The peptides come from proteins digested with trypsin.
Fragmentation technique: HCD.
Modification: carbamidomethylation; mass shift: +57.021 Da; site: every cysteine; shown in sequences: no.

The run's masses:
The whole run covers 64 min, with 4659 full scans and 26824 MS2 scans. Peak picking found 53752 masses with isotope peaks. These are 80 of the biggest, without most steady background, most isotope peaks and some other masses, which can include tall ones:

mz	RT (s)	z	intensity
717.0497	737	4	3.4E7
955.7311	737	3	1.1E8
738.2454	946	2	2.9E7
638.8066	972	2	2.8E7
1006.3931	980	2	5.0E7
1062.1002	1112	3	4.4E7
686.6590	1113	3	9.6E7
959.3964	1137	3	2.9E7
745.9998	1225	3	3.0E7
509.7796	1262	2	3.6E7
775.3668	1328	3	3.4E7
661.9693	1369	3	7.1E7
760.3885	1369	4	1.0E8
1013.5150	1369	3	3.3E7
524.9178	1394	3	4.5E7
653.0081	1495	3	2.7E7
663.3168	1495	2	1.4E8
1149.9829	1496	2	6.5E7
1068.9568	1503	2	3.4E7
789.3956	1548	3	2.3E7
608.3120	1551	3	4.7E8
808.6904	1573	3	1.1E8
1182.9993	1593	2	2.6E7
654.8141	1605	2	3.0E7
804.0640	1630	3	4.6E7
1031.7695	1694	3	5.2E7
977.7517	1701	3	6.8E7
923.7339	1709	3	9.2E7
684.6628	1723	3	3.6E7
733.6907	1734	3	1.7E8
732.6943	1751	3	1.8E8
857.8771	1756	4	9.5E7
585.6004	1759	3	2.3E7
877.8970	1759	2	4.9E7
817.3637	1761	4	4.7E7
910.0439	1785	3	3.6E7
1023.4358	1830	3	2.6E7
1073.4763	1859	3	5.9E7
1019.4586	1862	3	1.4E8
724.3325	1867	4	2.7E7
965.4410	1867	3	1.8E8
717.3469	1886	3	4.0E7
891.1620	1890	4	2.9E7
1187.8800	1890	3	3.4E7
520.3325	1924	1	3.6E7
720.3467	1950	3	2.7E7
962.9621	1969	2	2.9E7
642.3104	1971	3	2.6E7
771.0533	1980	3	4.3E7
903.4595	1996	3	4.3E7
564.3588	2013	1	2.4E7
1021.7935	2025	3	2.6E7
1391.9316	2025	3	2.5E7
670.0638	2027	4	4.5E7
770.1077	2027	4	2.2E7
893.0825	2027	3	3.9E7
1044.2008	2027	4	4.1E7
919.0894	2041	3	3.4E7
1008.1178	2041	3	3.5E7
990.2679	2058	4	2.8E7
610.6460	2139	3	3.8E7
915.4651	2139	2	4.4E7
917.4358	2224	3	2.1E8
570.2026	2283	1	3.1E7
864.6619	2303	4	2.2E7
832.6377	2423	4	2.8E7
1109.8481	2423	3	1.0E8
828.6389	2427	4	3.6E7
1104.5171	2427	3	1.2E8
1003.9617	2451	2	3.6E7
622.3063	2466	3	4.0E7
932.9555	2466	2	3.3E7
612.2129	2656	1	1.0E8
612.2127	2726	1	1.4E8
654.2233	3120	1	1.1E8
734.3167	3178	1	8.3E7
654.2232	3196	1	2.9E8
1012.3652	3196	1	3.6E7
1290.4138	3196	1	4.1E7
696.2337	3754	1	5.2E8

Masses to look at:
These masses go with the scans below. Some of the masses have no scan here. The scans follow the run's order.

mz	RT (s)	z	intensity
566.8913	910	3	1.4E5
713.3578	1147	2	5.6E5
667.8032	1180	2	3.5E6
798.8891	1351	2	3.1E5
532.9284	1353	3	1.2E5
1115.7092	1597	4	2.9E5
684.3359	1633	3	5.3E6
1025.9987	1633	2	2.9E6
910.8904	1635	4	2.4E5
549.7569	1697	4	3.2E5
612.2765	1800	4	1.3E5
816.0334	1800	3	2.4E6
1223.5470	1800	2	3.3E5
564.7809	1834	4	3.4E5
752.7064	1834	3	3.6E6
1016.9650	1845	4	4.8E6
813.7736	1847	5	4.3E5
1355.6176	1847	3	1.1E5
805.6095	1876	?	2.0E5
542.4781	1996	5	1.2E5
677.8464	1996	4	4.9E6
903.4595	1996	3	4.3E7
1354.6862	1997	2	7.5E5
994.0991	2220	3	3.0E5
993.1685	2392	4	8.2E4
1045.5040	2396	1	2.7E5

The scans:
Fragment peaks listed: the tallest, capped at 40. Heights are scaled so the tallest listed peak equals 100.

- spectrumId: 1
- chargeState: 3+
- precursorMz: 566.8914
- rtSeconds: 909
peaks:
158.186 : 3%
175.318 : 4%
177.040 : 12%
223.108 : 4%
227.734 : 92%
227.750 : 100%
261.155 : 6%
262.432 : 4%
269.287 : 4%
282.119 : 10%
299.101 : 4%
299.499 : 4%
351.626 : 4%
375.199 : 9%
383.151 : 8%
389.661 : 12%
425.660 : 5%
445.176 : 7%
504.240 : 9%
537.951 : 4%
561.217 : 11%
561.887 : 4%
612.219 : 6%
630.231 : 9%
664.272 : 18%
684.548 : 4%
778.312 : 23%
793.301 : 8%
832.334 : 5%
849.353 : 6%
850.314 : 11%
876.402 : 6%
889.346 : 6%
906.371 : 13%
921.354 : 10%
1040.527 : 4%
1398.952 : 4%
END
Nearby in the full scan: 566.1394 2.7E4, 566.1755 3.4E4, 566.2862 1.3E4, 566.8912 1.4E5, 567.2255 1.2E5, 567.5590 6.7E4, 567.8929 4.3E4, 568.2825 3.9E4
Peak annotations:
261.16 y3 +GGK
375.20 y4 +N
504.24 y5 +E
664.27 y6 +C
778.31 y7 +N
389.66 y7^2
849.35 y8 +A
906.37 y9 +G
282.12 b3 +SGH
630.23 b6 +CTS
793.30 b7 +Y
850.31 b8 +G
425.66 b8^2
921.35 b9 +A
832.33 y8-NH3
889.35 y9-NH3
445.18 y9-NH3^2
612.22 b6-H2O
561.22 precursor-NH3^3
Rank 1: SGHCTSYGANCENGGK
Chance of being right: 0.99
Lower-ranked matches: none in contention

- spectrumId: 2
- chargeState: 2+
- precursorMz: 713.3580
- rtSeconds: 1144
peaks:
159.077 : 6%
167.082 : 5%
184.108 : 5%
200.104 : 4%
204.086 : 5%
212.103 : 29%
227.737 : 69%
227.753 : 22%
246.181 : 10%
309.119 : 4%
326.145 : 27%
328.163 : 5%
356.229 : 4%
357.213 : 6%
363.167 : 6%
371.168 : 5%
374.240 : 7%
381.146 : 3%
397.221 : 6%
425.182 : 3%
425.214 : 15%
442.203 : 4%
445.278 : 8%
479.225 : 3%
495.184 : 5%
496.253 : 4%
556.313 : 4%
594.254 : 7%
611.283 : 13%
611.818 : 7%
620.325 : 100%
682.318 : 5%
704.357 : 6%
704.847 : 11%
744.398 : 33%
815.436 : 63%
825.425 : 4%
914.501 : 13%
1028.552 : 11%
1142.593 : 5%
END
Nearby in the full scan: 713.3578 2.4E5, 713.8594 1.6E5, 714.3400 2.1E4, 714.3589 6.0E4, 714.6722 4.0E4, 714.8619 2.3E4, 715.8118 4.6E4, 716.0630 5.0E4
Peak annotations:
246.18 y2 +VK
374.24 y3 +Q
445.28 y4 +A
744.40 y7 +GNQ
815.44 y8 +A
914.50 y9 +V
1028.55 y10 +N
1142.59 y11 +N
620.33 y12^2 +P
611.28 b6
682.32 b7 +A
356.23 y3-H2O
357.21 y3-NH3
556.31 y5-NH3
611.82 y12-NH3^2
381.15 b4-NH3
495.18 b5-NH3
594.25 b6-NH3
159.08 a2
704.36 precursor-H2O^2
704.85 precursor-NH3^2
184.11 int. PN-CO
200.10 int. QA
212.10 int. PN
326.15 int. PNN
328.16 int. NNV
371.17 int. AGNQ
425.21 int. PNNV
442.20 int. NQAQ
496.25 int. PNNVA
Rank 1: GEPNNVAGNQAQVK
Chance of being right: 0.99
Lower-ranked matches: none in contention

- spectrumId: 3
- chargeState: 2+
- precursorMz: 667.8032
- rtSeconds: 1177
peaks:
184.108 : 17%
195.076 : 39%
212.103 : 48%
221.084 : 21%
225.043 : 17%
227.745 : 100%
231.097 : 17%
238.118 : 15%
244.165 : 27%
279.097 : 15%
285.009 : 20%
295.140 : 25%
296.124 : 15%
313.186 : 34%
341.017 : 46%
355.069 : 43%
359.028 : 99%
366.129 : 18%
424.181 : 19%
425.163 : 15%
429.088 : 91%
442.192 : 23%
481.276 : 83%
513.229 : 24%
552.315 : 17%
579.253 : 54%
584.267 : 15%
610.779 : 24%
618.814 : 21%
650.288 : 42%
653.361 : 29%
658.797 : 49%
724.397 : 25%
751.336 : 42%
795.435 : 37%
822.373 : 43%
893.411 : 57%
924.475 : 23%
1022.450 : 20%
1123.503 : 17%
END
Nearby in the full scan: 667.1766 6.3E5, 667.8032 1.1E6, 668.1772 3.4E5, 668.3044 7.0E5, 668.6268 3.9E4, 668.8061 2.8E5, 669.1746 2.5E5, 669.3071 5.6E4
Peak annotations:
244.17 y2 +PK
579.25 y5 +PAS(ph)
650.29 y6 +A
751.34 y7 +T
822.37 y8 +A
893.41 y9 +A
1022.45 y10 +E
1123.50 y11 +T
610.78 y12^2 +P
212.10 b2 +NP
442.19 b4 +TE
513.23 b5 +A
584.27 b6 +A
313.19 y3-H3PO4
481.28 y5-H3PO4
552.32 y6-H3PO4
653.36 y7-H3PO4
724.40 y8-H3PO4
795.44 y9-H3PO4
924.48 y10-H3PO4
195.08 b2-NH3
295.14 b3-H2O
296.12 b3-NH3
424.18 b4-H2O
425.16 b4-NH3
184.11 a2
618.81 precursor-H3PO4^2
658.80 precursor-H2O^2
231.10 int. TE
Rank 1: NPTEAATAPAS(ph)PK
Chance of being right: 0.98
Lower-ranked matches: none in contention

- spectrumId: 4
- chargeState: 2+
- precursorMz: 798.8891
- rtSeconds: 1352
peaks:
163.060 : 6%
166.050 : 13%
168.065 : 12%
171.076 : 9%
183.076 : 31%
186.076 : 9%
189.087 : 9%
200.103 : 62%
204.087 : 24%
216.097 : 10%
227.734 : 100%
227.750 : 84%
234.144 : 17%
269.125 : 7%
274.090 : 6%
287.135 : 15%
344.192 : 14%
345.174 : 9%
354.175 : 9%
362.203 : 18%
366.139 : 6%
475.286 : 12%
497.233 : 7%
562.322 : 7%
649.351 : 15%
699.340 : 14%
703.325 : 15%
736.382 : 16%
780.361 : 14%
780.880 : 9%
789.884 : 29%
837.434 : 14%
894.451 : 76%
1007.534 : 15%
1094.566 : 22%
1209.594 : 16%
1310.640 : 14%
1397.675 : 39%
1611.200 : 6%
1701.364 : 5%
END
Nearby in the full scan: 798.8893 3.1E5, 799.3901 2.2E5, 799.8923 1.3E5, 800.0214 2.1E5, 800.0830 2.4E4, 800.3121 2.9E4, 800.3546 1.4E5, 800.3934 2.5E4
Peak annotations:
234.14 y2 +SK
362.20 y3 +Q
475.29 y4 +L
562.32 y5 +S
649.35 y6 +S
736.38 y7 +S
837.43 y8 +T
894.45 y9 +G
1007.53 y10 +L
1094.57 y11 +S
1209.59 y12 +D
1310.64 y13 +T
1397.68 y14 +S
699.34 y14^2
200.10 b2 +AQ
287.14 b3 +S
703.33 b7
344.19 y3-H2O
345.17 y3-NH3
183.08 b2-NH3
269.13 b3-H2O
789.88 precursor-H2O^2
171.08 int. ST-H2O
189.09 int. ST
216.10 int. QS
Rank 1: AQSTDSLGTSSSLQSK
Chance of being right: 0.99
Lower-ranked matches: none in contention

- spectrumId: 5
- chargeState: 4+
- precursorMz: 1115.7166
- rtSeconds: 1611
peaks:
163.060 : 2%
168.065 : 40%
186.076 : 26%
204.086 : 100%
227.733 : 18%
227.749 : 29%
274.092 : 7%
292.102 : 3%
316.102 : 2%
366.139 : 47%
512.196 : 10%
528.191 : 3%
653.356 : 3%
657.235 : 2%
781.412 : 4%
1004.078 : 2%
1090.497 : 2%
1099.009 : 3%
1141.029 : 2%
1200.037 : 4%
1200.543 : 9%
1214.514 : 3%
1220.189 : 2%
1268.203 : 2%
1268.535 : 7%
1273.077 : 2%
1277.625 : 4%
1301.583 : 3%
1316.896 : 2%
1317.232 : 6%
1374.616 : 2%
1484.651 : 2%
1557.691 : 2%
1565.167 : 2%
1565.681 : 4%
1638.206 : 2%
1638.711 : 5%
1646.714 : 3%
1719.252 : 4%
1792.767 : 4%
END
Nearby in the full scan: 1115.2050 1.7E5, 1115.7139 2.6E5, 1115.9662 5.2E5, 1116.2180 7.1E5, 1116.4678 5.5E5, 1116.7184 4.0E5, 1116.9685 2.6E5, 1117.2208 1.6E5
Peak annotations: no ion series assigned
Rank 1: no confident match

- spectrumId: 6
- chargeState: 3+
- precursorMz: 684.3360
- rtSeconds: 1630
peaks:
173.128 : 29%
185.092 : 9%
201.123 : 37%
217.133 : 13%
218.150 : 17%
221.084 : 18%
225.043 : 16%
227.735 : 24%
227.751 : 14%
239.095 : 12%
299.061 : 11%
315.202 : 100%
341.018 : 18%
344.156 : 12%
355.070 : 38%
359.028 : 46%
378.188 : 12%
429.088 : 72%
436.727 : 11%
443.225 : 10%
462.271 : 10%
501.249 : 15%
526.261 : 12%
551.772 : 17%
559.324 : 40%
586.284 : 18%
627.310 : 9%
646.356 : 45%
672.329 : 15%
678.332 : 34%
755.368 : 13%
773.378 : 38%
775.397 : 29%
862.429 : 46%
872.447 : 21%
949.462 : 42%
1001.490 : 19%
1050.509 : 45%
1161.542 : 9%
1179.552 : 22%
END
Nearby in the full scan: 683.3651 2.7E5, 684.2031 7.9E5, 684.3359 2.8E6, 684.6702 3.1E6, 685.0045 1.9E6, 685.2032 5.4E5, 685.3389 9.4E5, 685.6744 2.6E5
Peak annotations:
218.15 y2 +AK
315.20 y3 +P
462.27 y4 +F
559.32 y5 +P
646.36 y6 +S
775.40 y7 +E
862.43 y8 +S
949.46 y9 +S
1050.51 y10 +T
1179.55 y11 +E
201.12 b2 +VT
443.23 b5 +GGQ
773.38 b8 +TTQ
872.45 b9 +V
1001.49 b10 +E
1161.54 y11-H2O
526.26 b6-H2O
627.31 b7-H2O
755.37 b8-H2O
173.13 a2
678.33 precursor-H2O^3
185.09 int. SP
344.16 int. TGGQ
Rank 1: VTGGQTTQVETSSESPFPAK
Chance of being right: 0.99
Lower-ranked matches: none in contention

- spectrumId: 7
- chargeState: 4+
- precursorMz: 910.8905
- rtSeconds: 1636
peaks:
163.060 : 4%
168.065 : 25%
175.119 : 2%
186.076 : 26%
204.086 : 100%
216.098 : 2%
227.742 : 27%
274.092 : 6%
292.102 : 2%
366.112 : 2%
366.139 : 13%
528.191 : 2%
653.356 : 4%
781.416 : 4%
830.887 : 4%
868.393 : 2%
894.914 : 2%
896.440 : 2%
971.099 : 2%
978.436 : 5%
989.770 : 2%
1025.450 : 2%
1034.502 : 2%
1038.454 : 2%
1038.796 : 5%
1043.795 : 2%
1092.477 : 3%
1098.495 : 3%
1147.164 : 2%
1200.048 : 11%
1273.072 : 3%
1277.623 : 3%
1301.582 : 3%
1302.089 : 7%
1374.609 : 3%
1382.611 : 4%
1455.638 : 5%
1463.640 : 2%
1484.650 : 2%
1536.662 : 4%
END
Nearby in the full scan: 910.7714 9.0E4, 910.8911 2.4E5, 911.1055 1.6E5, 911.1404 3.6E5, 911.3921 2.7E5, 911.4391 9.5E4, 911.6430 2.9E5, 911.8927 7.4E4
Peak annotations:
175.12 y1 +R
653.36 y5
781.42 y6 +Q
896.44 y7 +D
1277.62 y10 +PFH
216.10 b2 +SQ
168.07 oxonium HexNAc-2H2O
186.08 oxonium HexNAc-H2O
204.09 oxonium HexNAc
366.14 oxonium HexHexNAc
528.19 oxonium Hex2HexNAc
1200.05 Y1^2
1273.07 Y1+Fuc^2
1301.58 Y2^2
1374.61 Y2+Fuc^2
1382.61 Y3^2
1463.64 Y4^2
1302.09 Y2^2 isotope
Rank 1: SQTNLTNCPFHDQPHLMR, glycosylated (about 1445 Da of glycan, composition uncertain)
Chance of being right: 0.90
Lower-ranked matches: none in contention

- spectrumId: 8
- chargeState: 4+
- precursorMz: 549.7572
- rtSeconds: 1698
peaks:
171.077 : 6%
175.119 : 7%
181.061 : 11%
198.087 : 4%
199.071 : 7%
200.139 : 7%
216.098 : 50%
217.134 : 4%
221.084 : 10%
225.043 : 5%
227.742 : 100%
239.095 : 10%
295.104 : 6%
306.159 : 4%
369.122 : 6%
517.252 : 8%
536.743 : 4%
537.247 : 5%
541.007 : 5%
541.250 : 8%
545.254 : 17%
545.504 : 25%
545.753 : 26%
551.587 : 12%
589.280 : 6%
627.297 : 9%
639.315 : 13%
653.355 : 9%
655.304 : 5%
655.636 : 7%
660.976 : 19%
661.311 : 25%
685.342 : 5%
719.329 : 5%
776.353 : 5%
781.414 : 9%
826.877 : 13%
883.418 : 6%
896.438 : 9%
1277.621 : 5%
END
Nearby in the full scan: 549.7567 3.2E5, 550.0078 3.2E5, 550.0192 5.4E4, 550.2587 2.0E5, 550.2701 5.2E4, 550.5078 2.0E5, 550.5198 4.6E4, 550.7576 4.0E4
Peak annotations:
175.12 y1 +R
306.16 y2 +M
653.36 y5 +PHL
781.41 y6 +Q
896.44 y7 +D
517.25 y8^2 +H
1277.62 y10 +PF
639.32 y10^2
719.33 y11^2 +C
776.35 y12^2 +N
826.88 y13^2 +T
551.59 y13^3
883.42 y14^2 +L
589.28 y14^3
627.30 y15^3 +N
660.98 y16^3 +T
216.10 b2 +SQ
198.09 b2-H2O
199.07 b2-NH3
545.25 precursor-H2O^4
545.50 precursor-NH3^4
545.75 precursor-NH3^4 isotope
661.31 y16^3 isotope
Rank 1: SQTNLTNCPFHDQPHLMR
Chance of being right: 0.99
Lower-ranked matches: none in contention

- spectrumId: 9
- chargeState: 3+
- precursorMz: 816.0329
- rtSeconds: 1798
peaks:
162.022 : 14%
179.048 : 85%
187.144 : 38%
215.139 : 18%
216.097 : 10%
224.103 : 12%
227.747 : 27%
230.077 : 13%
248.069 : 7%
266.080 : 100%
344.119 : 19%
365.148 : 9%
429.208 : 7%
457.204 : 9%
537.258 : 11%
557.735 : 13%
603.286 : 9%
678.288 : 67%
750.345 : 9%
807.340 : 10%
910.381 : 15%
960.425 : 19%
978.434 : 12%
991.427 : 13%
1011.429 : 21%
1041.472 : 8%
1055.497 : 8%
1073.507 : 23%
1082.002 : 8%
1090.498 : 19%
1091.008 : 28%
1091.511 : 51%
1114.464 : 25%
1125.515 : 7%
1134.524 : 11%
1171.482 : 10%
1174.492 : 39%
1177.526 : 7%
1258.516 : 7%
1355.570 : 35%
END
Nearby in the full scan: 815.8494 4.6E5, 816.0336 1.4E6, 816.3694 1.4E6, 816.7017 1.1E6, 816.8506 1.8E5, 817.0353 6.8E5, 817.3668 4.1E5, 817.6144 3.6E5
Peak annotations:
179.05 y1 +C
266.08 y2 +S
365.15 y3 +V
1114.46 y10
557.74 y10^2
1171.48 y11 +G
1258.52 y12 +S
1355.57 y13 +P
678.29 y13^2
215.14 b2 +TL
978.43 b10
1091.51 b11 +L
1041.47 b21^2
1091.01 b22^2 +V
1134.52 b23^2 +S
248.07 y2-H2O
960.43 b10-H2O
1073.51 b11-H2O
1082.00 b22-H2O^2
1125.52 b23-H2O^2
187.14 a2
216.10 int. SQ
Rank 1: TLSQSSESGTLPSGPPGHTMEVSC
Chance of being right: 0.90
Lower-ranked matches: none in contention

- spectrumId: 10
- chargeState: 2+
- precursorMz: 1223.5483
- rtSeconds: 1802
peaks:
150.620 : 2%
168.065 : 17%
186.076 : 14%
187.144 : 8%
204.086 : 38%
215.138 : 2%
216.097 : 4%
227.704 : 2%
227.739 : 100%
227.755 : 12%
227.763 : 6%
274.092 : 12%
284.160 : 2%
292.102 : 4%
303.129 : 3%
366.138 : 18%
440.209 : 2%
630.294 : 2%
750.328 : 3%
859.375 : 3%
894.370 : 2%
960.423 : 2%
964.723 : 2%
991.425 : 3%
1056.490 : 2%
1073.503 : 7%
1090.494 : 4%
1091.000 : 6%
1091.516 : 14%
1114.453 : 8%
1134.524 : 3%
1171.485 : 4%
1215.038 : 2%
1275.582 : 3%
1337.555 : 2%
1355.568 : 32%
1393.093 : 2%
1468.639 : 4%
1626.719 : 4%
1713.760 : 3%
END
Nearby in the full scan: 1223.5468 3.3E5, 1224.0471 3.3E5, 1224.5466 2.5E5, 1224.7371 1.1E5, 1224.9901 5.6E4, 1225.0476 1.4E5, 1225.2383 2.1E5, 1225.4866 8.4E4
Same neutral mass as scan 9, in a different charge state and at about the same time. Shared peaks include that scan's b2, b11, b22^2, b23^2, y10, y11 and y13.
Peak annotations:
1114.45 y10
1171.49 y11 +G
1355.57 y13 +PS
1468.64 y14 +L
1626.72 y16 +GT
1713.76 y17 +S
215.14 b2 +TL
1091.52 b11
1275.58 b13 +PS
1091.00 b22^2
1134.52 b23^2 +S
1337.56 y13-H2O
284.16 b3-H2O
859.38 b9-H2O
960.42 b10-H2O
1073.50 b11-H2O
187.14 a2
1215.04 precursor-NH3^2
303.13 int. SQS
Rank 1: TLSQSSESGTLPSGPPGHTMEVSC
Chance of being right: 0.90
Lower-ranked matches: none in contention

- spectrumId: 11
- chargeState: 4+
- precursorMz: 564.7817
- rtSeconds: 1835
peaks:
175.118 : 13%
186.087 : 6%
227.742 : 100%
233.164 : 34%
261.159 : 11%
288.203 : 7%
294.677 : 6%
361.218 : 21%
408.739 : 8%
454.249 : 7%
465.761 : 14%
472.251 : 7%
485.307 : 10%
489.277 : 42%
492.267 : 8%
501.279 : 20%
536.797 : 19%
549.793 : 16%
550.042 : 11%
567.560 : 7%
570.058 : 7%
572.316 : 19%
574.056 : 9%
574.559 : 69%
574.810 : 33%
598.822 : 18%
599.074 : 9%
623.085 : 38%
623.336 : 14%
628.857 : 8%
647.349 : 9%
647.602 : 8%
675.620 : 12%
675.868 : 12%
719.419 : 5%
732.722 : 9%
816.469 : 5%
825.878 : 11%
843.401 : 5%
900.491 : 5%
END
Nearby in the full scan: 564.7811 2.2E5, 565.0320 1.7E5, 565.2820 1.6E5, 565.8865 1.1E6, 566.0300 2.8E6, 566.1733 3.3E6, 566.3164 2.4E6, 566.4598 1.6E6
Peak annotations:
175.12 y1 +R
361.22 y3 +SV
489.28 y4 +Q
294.68 y5^2 +V
261.16 b2 +FI
472.25 y4-NH3
825.88 b15-H2O^2
233.16 a2
Rank 1: FIEAGQYNSHLYGTSVQSVR
Chance of being right: 0.90
Lower-ranked matches: none in contention

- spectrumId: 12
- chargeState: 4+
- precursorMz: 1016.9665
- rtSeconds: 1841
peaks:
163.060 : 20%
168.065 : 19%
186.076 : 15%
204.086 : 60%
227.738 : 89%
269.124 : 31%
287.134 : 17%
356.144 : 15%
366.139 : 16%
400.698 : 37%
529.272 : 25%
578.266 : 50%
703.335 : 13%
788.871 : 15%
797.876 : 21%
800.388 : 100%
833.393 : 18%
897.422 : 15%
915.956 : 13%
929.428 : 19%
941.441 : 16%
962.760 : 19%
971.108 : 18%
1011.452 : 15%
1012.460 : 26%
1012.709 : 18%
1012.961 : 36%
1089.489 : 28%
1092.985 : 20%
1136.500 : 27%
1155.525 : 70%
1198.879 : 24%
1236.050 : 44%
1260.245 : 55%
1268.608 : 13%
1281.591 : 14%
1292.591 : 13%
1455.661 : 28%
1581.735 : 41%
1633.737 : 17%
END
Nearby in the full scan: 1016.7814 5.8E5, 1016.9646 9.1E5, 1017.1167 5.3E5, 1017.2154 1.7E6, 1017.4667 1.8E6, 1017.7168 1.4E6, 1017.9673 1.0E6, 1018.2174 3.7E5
Peak annotations:
529.27 y4
703.34 y6 +SS
800.39 y7 +P
400.70 y7^2
929.43 y8 +E
1155.53 y10 +PE
578.27 y10^2
1268.61 y11 +L
1581.74 y14 +PSE
1011.45 y18^2
1092.99 y19^2 +Y
1136.50 y20^2 +S
1236.05 y22^2 +AQ
1292.59 y23^2 +L
1198.88 y33^3
1260.25 y35^3 +PS
287.13 b3 +ASQ
797.88 b16^2
833.39 b17^2 +A
897.42 b18^2 +Q
1455.66 b28^2
269.12 b3-H2O
788.87 b16-H2O^2
1012.46 precursor-H2O^4
1012.71 precursor-NH3^4
356.14 int. PEE
1012.96 precursor-NH3^4 isotope
Rank 1: ASQPSPPAHEAGYSTLAQSYTSDHPSELPEEPSSPQER
Chance of being right: 0.90
Lower-ranked matches: none in contention

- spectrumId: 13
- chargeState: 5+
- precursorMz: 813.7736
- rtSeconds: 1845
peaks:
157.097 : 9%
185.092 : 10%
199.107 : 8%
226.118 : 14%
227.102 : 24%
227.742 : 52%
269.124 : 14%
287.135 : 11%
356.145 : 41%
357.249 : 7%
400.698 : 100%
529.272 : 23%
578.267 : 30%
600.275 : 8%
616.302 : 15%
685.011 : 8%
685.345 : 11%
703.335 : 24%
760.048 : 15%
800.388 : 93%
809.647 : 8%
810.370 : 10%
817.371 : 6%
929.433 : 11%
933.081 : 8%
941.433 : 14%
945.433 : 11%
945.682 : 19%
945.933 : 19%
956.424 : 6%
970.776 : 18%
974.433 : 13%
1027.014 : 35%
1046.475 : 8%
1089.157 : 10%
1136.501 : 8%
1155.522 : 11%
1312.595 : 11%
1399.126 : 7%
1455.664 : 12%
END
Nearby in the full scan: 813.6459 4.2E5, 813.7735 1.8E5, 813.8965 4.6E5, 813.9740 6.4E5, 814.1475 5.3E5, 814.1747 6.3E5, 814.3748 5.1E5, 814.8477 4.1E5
Same neutral mass as scan 12, at another charge and at about the same time. Recurring here: scan 12's y4, y6, y7, y7^2, y8, y10, y10^2 and y20^2.
Peak annotations:
529.27 y4
616.30 y5 +S
703.34 y6 +S
800.39 y7 +P
400.70 y7^2
929.43 y8 +E
1155.52 y10 +PE
578.27 y10^2
1136.50 y20^2
287.14 b3 +ASQ
1399.13 b27^2
933.08 b27^3
1455.66 b28^2 +L
970.78 b28^3
1089.16 b31^3 +PEE
269.12 b3-H2O
810.37 precursor-NH3^5
157.10 int. PS-CO
185.09 int. PS
199.11 int. PE-CO
226.12 int. QP
227.10 int. PE
356.15 int. PEE
Rank 1: ASQPSPPAHEAGYSTLAQSYTSDHPSELPEEPSSPQER
Chance of being right: 0.60
Lower-ranked matches: none in contention

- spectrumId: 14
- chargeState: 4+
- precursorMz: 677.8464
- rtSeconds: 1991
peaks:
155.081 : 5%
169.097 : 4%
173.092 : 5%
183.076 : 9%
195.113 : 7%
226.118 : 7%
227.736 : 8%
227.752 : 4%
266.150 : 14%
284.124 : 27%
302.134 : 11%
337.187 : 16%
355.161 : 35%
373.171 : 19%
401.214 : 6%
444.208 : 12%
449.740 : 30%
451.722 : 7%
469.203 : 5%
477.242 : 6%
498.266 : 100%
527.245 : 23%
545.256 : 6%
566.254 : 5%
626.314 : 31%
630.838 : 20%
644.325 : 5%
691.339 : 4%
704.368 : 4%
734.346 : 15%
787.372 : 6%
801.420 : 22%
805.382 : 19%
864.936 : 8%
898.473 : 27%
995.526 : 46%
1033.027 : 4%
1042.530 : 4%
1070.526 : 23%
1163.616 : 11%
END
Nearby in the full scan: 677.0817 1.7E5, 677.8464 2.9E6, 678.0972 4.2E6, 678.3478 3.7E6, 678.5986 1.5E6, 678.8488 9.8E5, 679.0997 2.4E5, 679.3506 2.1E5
Peak annotations:
477.24 y4
704.37 y6 +NL
801.42 y7 +P
401.21 y7^2
898.47 y8 +P
449.74 y8^2
995.53 y9 +P
498.27 y9^2
1163.62 y11 +PA
630.84 y12^2 +P
864.94 y18^2
1033.03 y22^2
302.13 b3 +(ac)-SAT
373.17 b4 +A
444.21 b5 +A
545.26 b6 +T
644.33 b7 +V
183.08 b2-H2O
284.12 b3-H2O
355.16 b4-H2O
527.25 b6-H2O
626.31 b7-H2O
173.09 a2
155.08 int. GP
169.10 int. PA
195.11 int. PP
226.12 int. PAG
266.15 int. PPA
337.19 int. PPAA
469.20 int. PAGEGG
Rank 1: (ac)-SATAATVPPAAPAGEGGPPAPPPNLTSNR
Chance of being right: 0.90
Lower-ranked matches: none in contention

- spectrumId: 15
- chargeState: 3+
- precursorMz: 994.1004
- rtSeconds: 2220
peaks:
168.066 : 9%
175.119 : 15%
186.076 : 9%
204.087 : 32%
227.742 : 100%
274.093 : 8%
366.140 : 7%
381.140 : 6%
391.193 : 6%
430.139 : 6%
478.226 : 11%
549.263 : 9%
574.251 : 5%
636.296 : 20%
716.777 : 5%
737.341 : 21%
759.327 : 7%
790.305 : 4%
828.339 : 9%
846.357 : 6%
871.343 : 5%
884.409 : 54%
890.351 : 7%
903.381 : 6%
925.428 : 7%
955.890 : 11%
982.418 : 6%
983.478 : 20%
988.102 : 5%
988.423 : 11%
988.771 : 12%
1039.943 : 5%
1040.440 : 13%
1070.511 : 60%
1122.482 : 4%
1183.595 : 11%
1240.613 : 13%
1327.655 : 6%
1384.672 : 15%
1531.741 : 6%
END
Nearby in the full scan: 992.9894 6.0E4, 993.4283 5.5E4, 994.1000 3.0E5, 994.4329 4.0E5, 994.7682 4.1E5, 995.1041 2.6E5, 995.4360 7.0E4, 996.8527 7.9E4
Peak annotations:
175.12 y1 +R
391.19 y3 +TD
478.23 y4 +S
549.26 y5 +A
636.30 y6 +S
737.34 y7 +T
884.41 y8 +F
983.48 y9 +V
1070.51 y10 +S
1183.60 y11 +I
1240.61 y12 +G
1327.66 y13 +S
1384.67 y14 +G
1531.74 y15 +F
574.25 b6
759.33 b9 +GGA
846.36 b10 +S
903.38 b11 +G
982.42 b12-H2O
988.10 precursor-H2O^3
988.42 precursor-NH3^3
430.14 int. GPCD
Rank 1: QEGTASGGASGPCDSSFGSGISVFTSASTDR
Chance of being right: 0.99
Lower-ranked matches: none in contention

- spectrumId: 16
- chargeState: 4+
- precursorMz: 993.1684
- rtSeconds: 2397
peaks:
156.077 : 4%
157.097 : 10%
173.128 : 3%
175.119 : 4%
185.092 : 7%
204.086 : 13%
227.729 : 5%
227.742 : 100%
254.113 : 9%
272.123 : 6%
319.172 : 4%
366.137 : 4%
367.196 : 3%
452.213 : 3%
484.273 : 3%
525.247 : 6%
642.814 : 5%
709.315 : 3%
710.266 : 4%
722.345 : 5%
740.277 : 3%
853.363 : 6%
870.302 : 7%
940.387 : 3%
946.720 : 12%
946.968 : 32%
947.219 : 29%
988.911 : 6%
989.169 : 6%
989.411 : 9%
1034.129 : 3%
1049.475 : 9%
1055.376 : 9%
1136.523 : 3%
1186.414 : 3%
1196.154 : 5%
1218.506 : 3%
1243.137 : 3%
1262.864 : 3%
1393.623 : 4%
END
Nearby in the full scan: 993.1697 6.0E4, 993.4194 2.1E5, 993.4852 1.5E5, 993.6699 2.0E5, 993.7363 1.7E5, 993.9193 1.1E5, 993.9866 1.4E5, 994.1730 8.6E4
Peak annotations:
175.12 y1 +R
319.17 y3 +GS
710.27 y6 +CCA
870.30 y7 +C
1055.38 y9 +GQ
1186.41 y10 +M
185.09 b2 +SP
272.12 b3 +S
484.27 b5 +IV
1034.13 b28^3
254.11 b3-H2O
367.20 b4-H2O
157.10 a2
988.91 precursor-NH3^4
989.17 precursor-NH3^4 isotope
Rank 1: SPSIVLADADMDHAVDQCHEALFFNMGQCCCAGSR
Chance of being right: 0.90
Lower-ranked matches: none in contention

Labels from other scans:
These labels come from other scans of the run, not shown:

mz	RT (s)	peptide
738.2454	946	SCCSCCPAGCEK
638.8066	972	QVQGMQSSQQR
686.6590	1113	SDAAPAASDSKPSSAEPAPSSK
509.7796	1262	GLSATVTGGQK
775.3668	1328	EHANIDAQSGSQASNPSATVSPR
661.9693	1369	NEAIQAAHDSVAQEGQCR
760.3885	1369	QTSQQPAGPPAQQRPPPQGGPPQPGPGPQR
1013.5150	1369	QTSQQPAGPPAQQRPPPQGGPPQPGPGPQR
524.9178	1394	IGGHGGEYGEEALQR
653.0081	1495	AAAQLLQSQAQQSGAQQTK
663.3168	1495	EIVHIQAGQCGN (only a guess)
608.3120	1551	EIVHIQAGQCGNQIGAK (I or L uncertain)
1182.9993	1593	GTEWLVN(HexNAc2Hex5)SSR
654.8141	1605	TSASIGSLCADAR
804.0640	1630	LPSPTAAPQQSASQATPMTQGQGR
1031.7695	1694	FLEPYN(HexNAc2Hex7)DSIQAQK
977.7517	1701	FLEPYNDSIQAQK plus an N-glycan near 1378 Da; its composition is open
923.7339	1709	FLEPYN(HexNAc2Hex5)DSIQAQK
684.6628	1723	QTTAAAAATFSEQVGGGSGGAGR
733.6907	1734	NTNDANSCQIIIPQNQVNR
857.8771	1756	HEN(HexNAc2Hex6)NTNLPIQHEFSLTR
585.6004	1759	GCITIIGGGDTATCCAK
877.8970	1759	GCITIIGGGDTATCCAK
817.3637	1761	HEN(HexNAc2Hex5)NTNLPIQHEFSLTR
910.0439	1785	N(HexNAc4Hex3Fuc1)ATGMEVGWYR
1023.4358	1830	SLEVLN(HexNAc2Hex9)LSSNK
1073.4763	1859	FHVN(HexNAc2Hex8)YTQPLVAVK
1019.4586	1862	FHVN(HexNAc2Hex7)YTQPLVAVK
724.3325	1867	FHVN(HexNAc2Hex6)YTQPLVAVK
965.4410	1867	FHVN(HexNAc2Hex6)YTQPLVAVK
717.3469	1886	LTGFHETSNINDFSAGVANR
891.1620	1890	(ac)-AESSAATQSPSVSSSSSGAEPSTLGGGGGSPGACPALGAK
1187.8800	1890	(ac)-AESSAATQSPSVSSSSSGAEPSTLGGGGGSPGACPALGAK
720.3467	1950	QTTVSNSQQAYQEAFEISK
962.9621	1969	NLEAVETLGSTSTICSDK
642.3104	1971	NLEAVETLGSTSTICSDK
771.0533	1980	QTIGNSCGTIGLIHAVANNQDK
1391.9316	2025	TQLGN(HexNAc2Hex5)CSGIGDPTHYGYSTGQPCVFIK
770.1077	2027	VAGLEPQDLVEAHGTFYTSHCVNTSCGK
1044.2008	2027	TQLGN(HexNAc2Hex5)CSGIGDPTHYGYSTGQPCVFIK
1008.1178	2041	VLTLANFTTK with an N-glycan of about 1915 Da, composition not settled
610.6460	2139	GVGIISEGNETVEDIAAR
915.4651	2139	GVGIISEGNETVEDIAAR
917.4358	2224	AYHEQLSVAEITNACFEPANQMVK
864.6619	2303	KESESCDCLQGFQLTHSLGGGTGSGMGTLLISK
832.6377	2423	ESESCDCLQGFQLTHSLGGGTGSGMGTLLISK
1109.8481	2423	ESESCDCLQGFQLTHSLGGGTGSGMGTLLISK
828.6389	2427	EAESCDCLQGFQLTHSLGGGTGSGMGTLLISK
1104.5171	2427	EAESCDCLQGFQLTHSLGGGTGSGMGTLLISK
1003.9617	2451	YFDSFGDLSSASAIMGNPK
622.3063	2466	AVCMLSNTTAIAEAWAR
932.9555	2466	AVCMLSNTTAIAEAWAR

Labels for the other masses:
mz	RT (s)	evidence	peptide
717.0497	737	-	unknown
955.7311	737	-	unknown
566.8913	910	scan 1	SGHCTSYGANCENGGK
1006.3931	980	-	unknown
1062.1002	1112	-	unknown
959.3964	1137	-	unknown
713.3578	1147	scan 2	GEPNNVAGNQAQVK
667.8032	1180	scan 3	NPTEAATAPAS(ph)PK
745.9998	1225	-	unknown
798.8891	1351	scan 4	AQSTDSLGTSSSLQSK
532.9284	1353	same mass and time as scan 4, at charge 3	AQSTDSLGTSSSLQSK
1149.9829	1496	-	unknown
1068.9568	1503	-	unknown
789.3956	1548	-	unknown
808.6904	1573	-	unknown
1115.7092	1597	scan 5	unknown
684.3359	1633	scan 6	VTGGQTTQVETSSESPFPAK
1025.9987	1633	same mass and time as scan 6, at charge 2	VTGGQTTQVETSSESPFPAK
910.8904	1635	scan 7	SQTNLTNCPFHDQPHLMR, glycosylated (about 1445 Da of glycan, composition uncertain)
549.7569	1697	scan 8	SQTNLTNCPFHDQPHLMR
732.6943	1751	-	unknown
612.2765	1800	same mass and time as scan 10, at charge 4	TLSQSSESGTLPSGPPGHTMEVSC
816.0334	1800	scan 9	TLSQSSESGTLPSGPPGHTMEVSC
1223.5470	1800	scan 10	TLSQSSESGTLPSGPPGHTMEVSC
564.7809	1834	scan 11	FIEAGQYNSHLYGTSVQSVR
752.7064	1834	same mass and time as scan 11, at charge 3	FIEAGQYNSHLYGTSVQSVR
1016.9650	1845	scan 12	ASQPSPPAHEAGYSTLAQSYTSDHPSELPEEPSSPQER
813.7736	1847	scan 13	ASQPSPPAHEAGYSTLAQSYTSDHPSELPEEPSSPQER (uncertain)
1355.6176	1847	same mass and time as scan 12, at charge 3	ASQPSPPAHEAGYSTLAQSYTSDHPSELPEEPSSPQER
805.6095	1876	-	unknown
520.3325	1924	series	likely a PEG-type polymer or detergent, in a series 44.026 Da apart in neutral mass
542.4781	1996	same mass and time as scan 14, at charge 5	(ac)-SATAATVPPAAPAGEGGPPAPPPNLTSNR
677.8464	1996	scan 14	(ac)-SATAATVPPAAPAGEGGPPAPPPNLTSNR
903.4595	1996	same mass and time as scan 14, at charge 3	(ac)-SATAATVPPAAPAGEGGPPAPPPNLTSNR
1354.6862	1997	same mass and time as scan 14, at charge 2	(ac)-SATAATVPPAAPAGEGGPPAPPPNLTSNR
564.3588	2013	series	likely a PEG-type polymer or detergent, in a series 44.026 Da apart in neutral mass
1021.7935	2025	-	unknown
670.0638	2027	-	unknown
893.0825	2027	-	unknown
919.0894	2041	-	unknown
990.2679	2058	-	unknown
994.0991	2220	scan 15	QEGTASGGASGPCDSSFGSGISVFTSASTDR
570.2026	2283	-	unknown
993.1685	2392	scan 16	SPSIVLADADMDHAVDQCHEALFFNMGQCCCAGSR
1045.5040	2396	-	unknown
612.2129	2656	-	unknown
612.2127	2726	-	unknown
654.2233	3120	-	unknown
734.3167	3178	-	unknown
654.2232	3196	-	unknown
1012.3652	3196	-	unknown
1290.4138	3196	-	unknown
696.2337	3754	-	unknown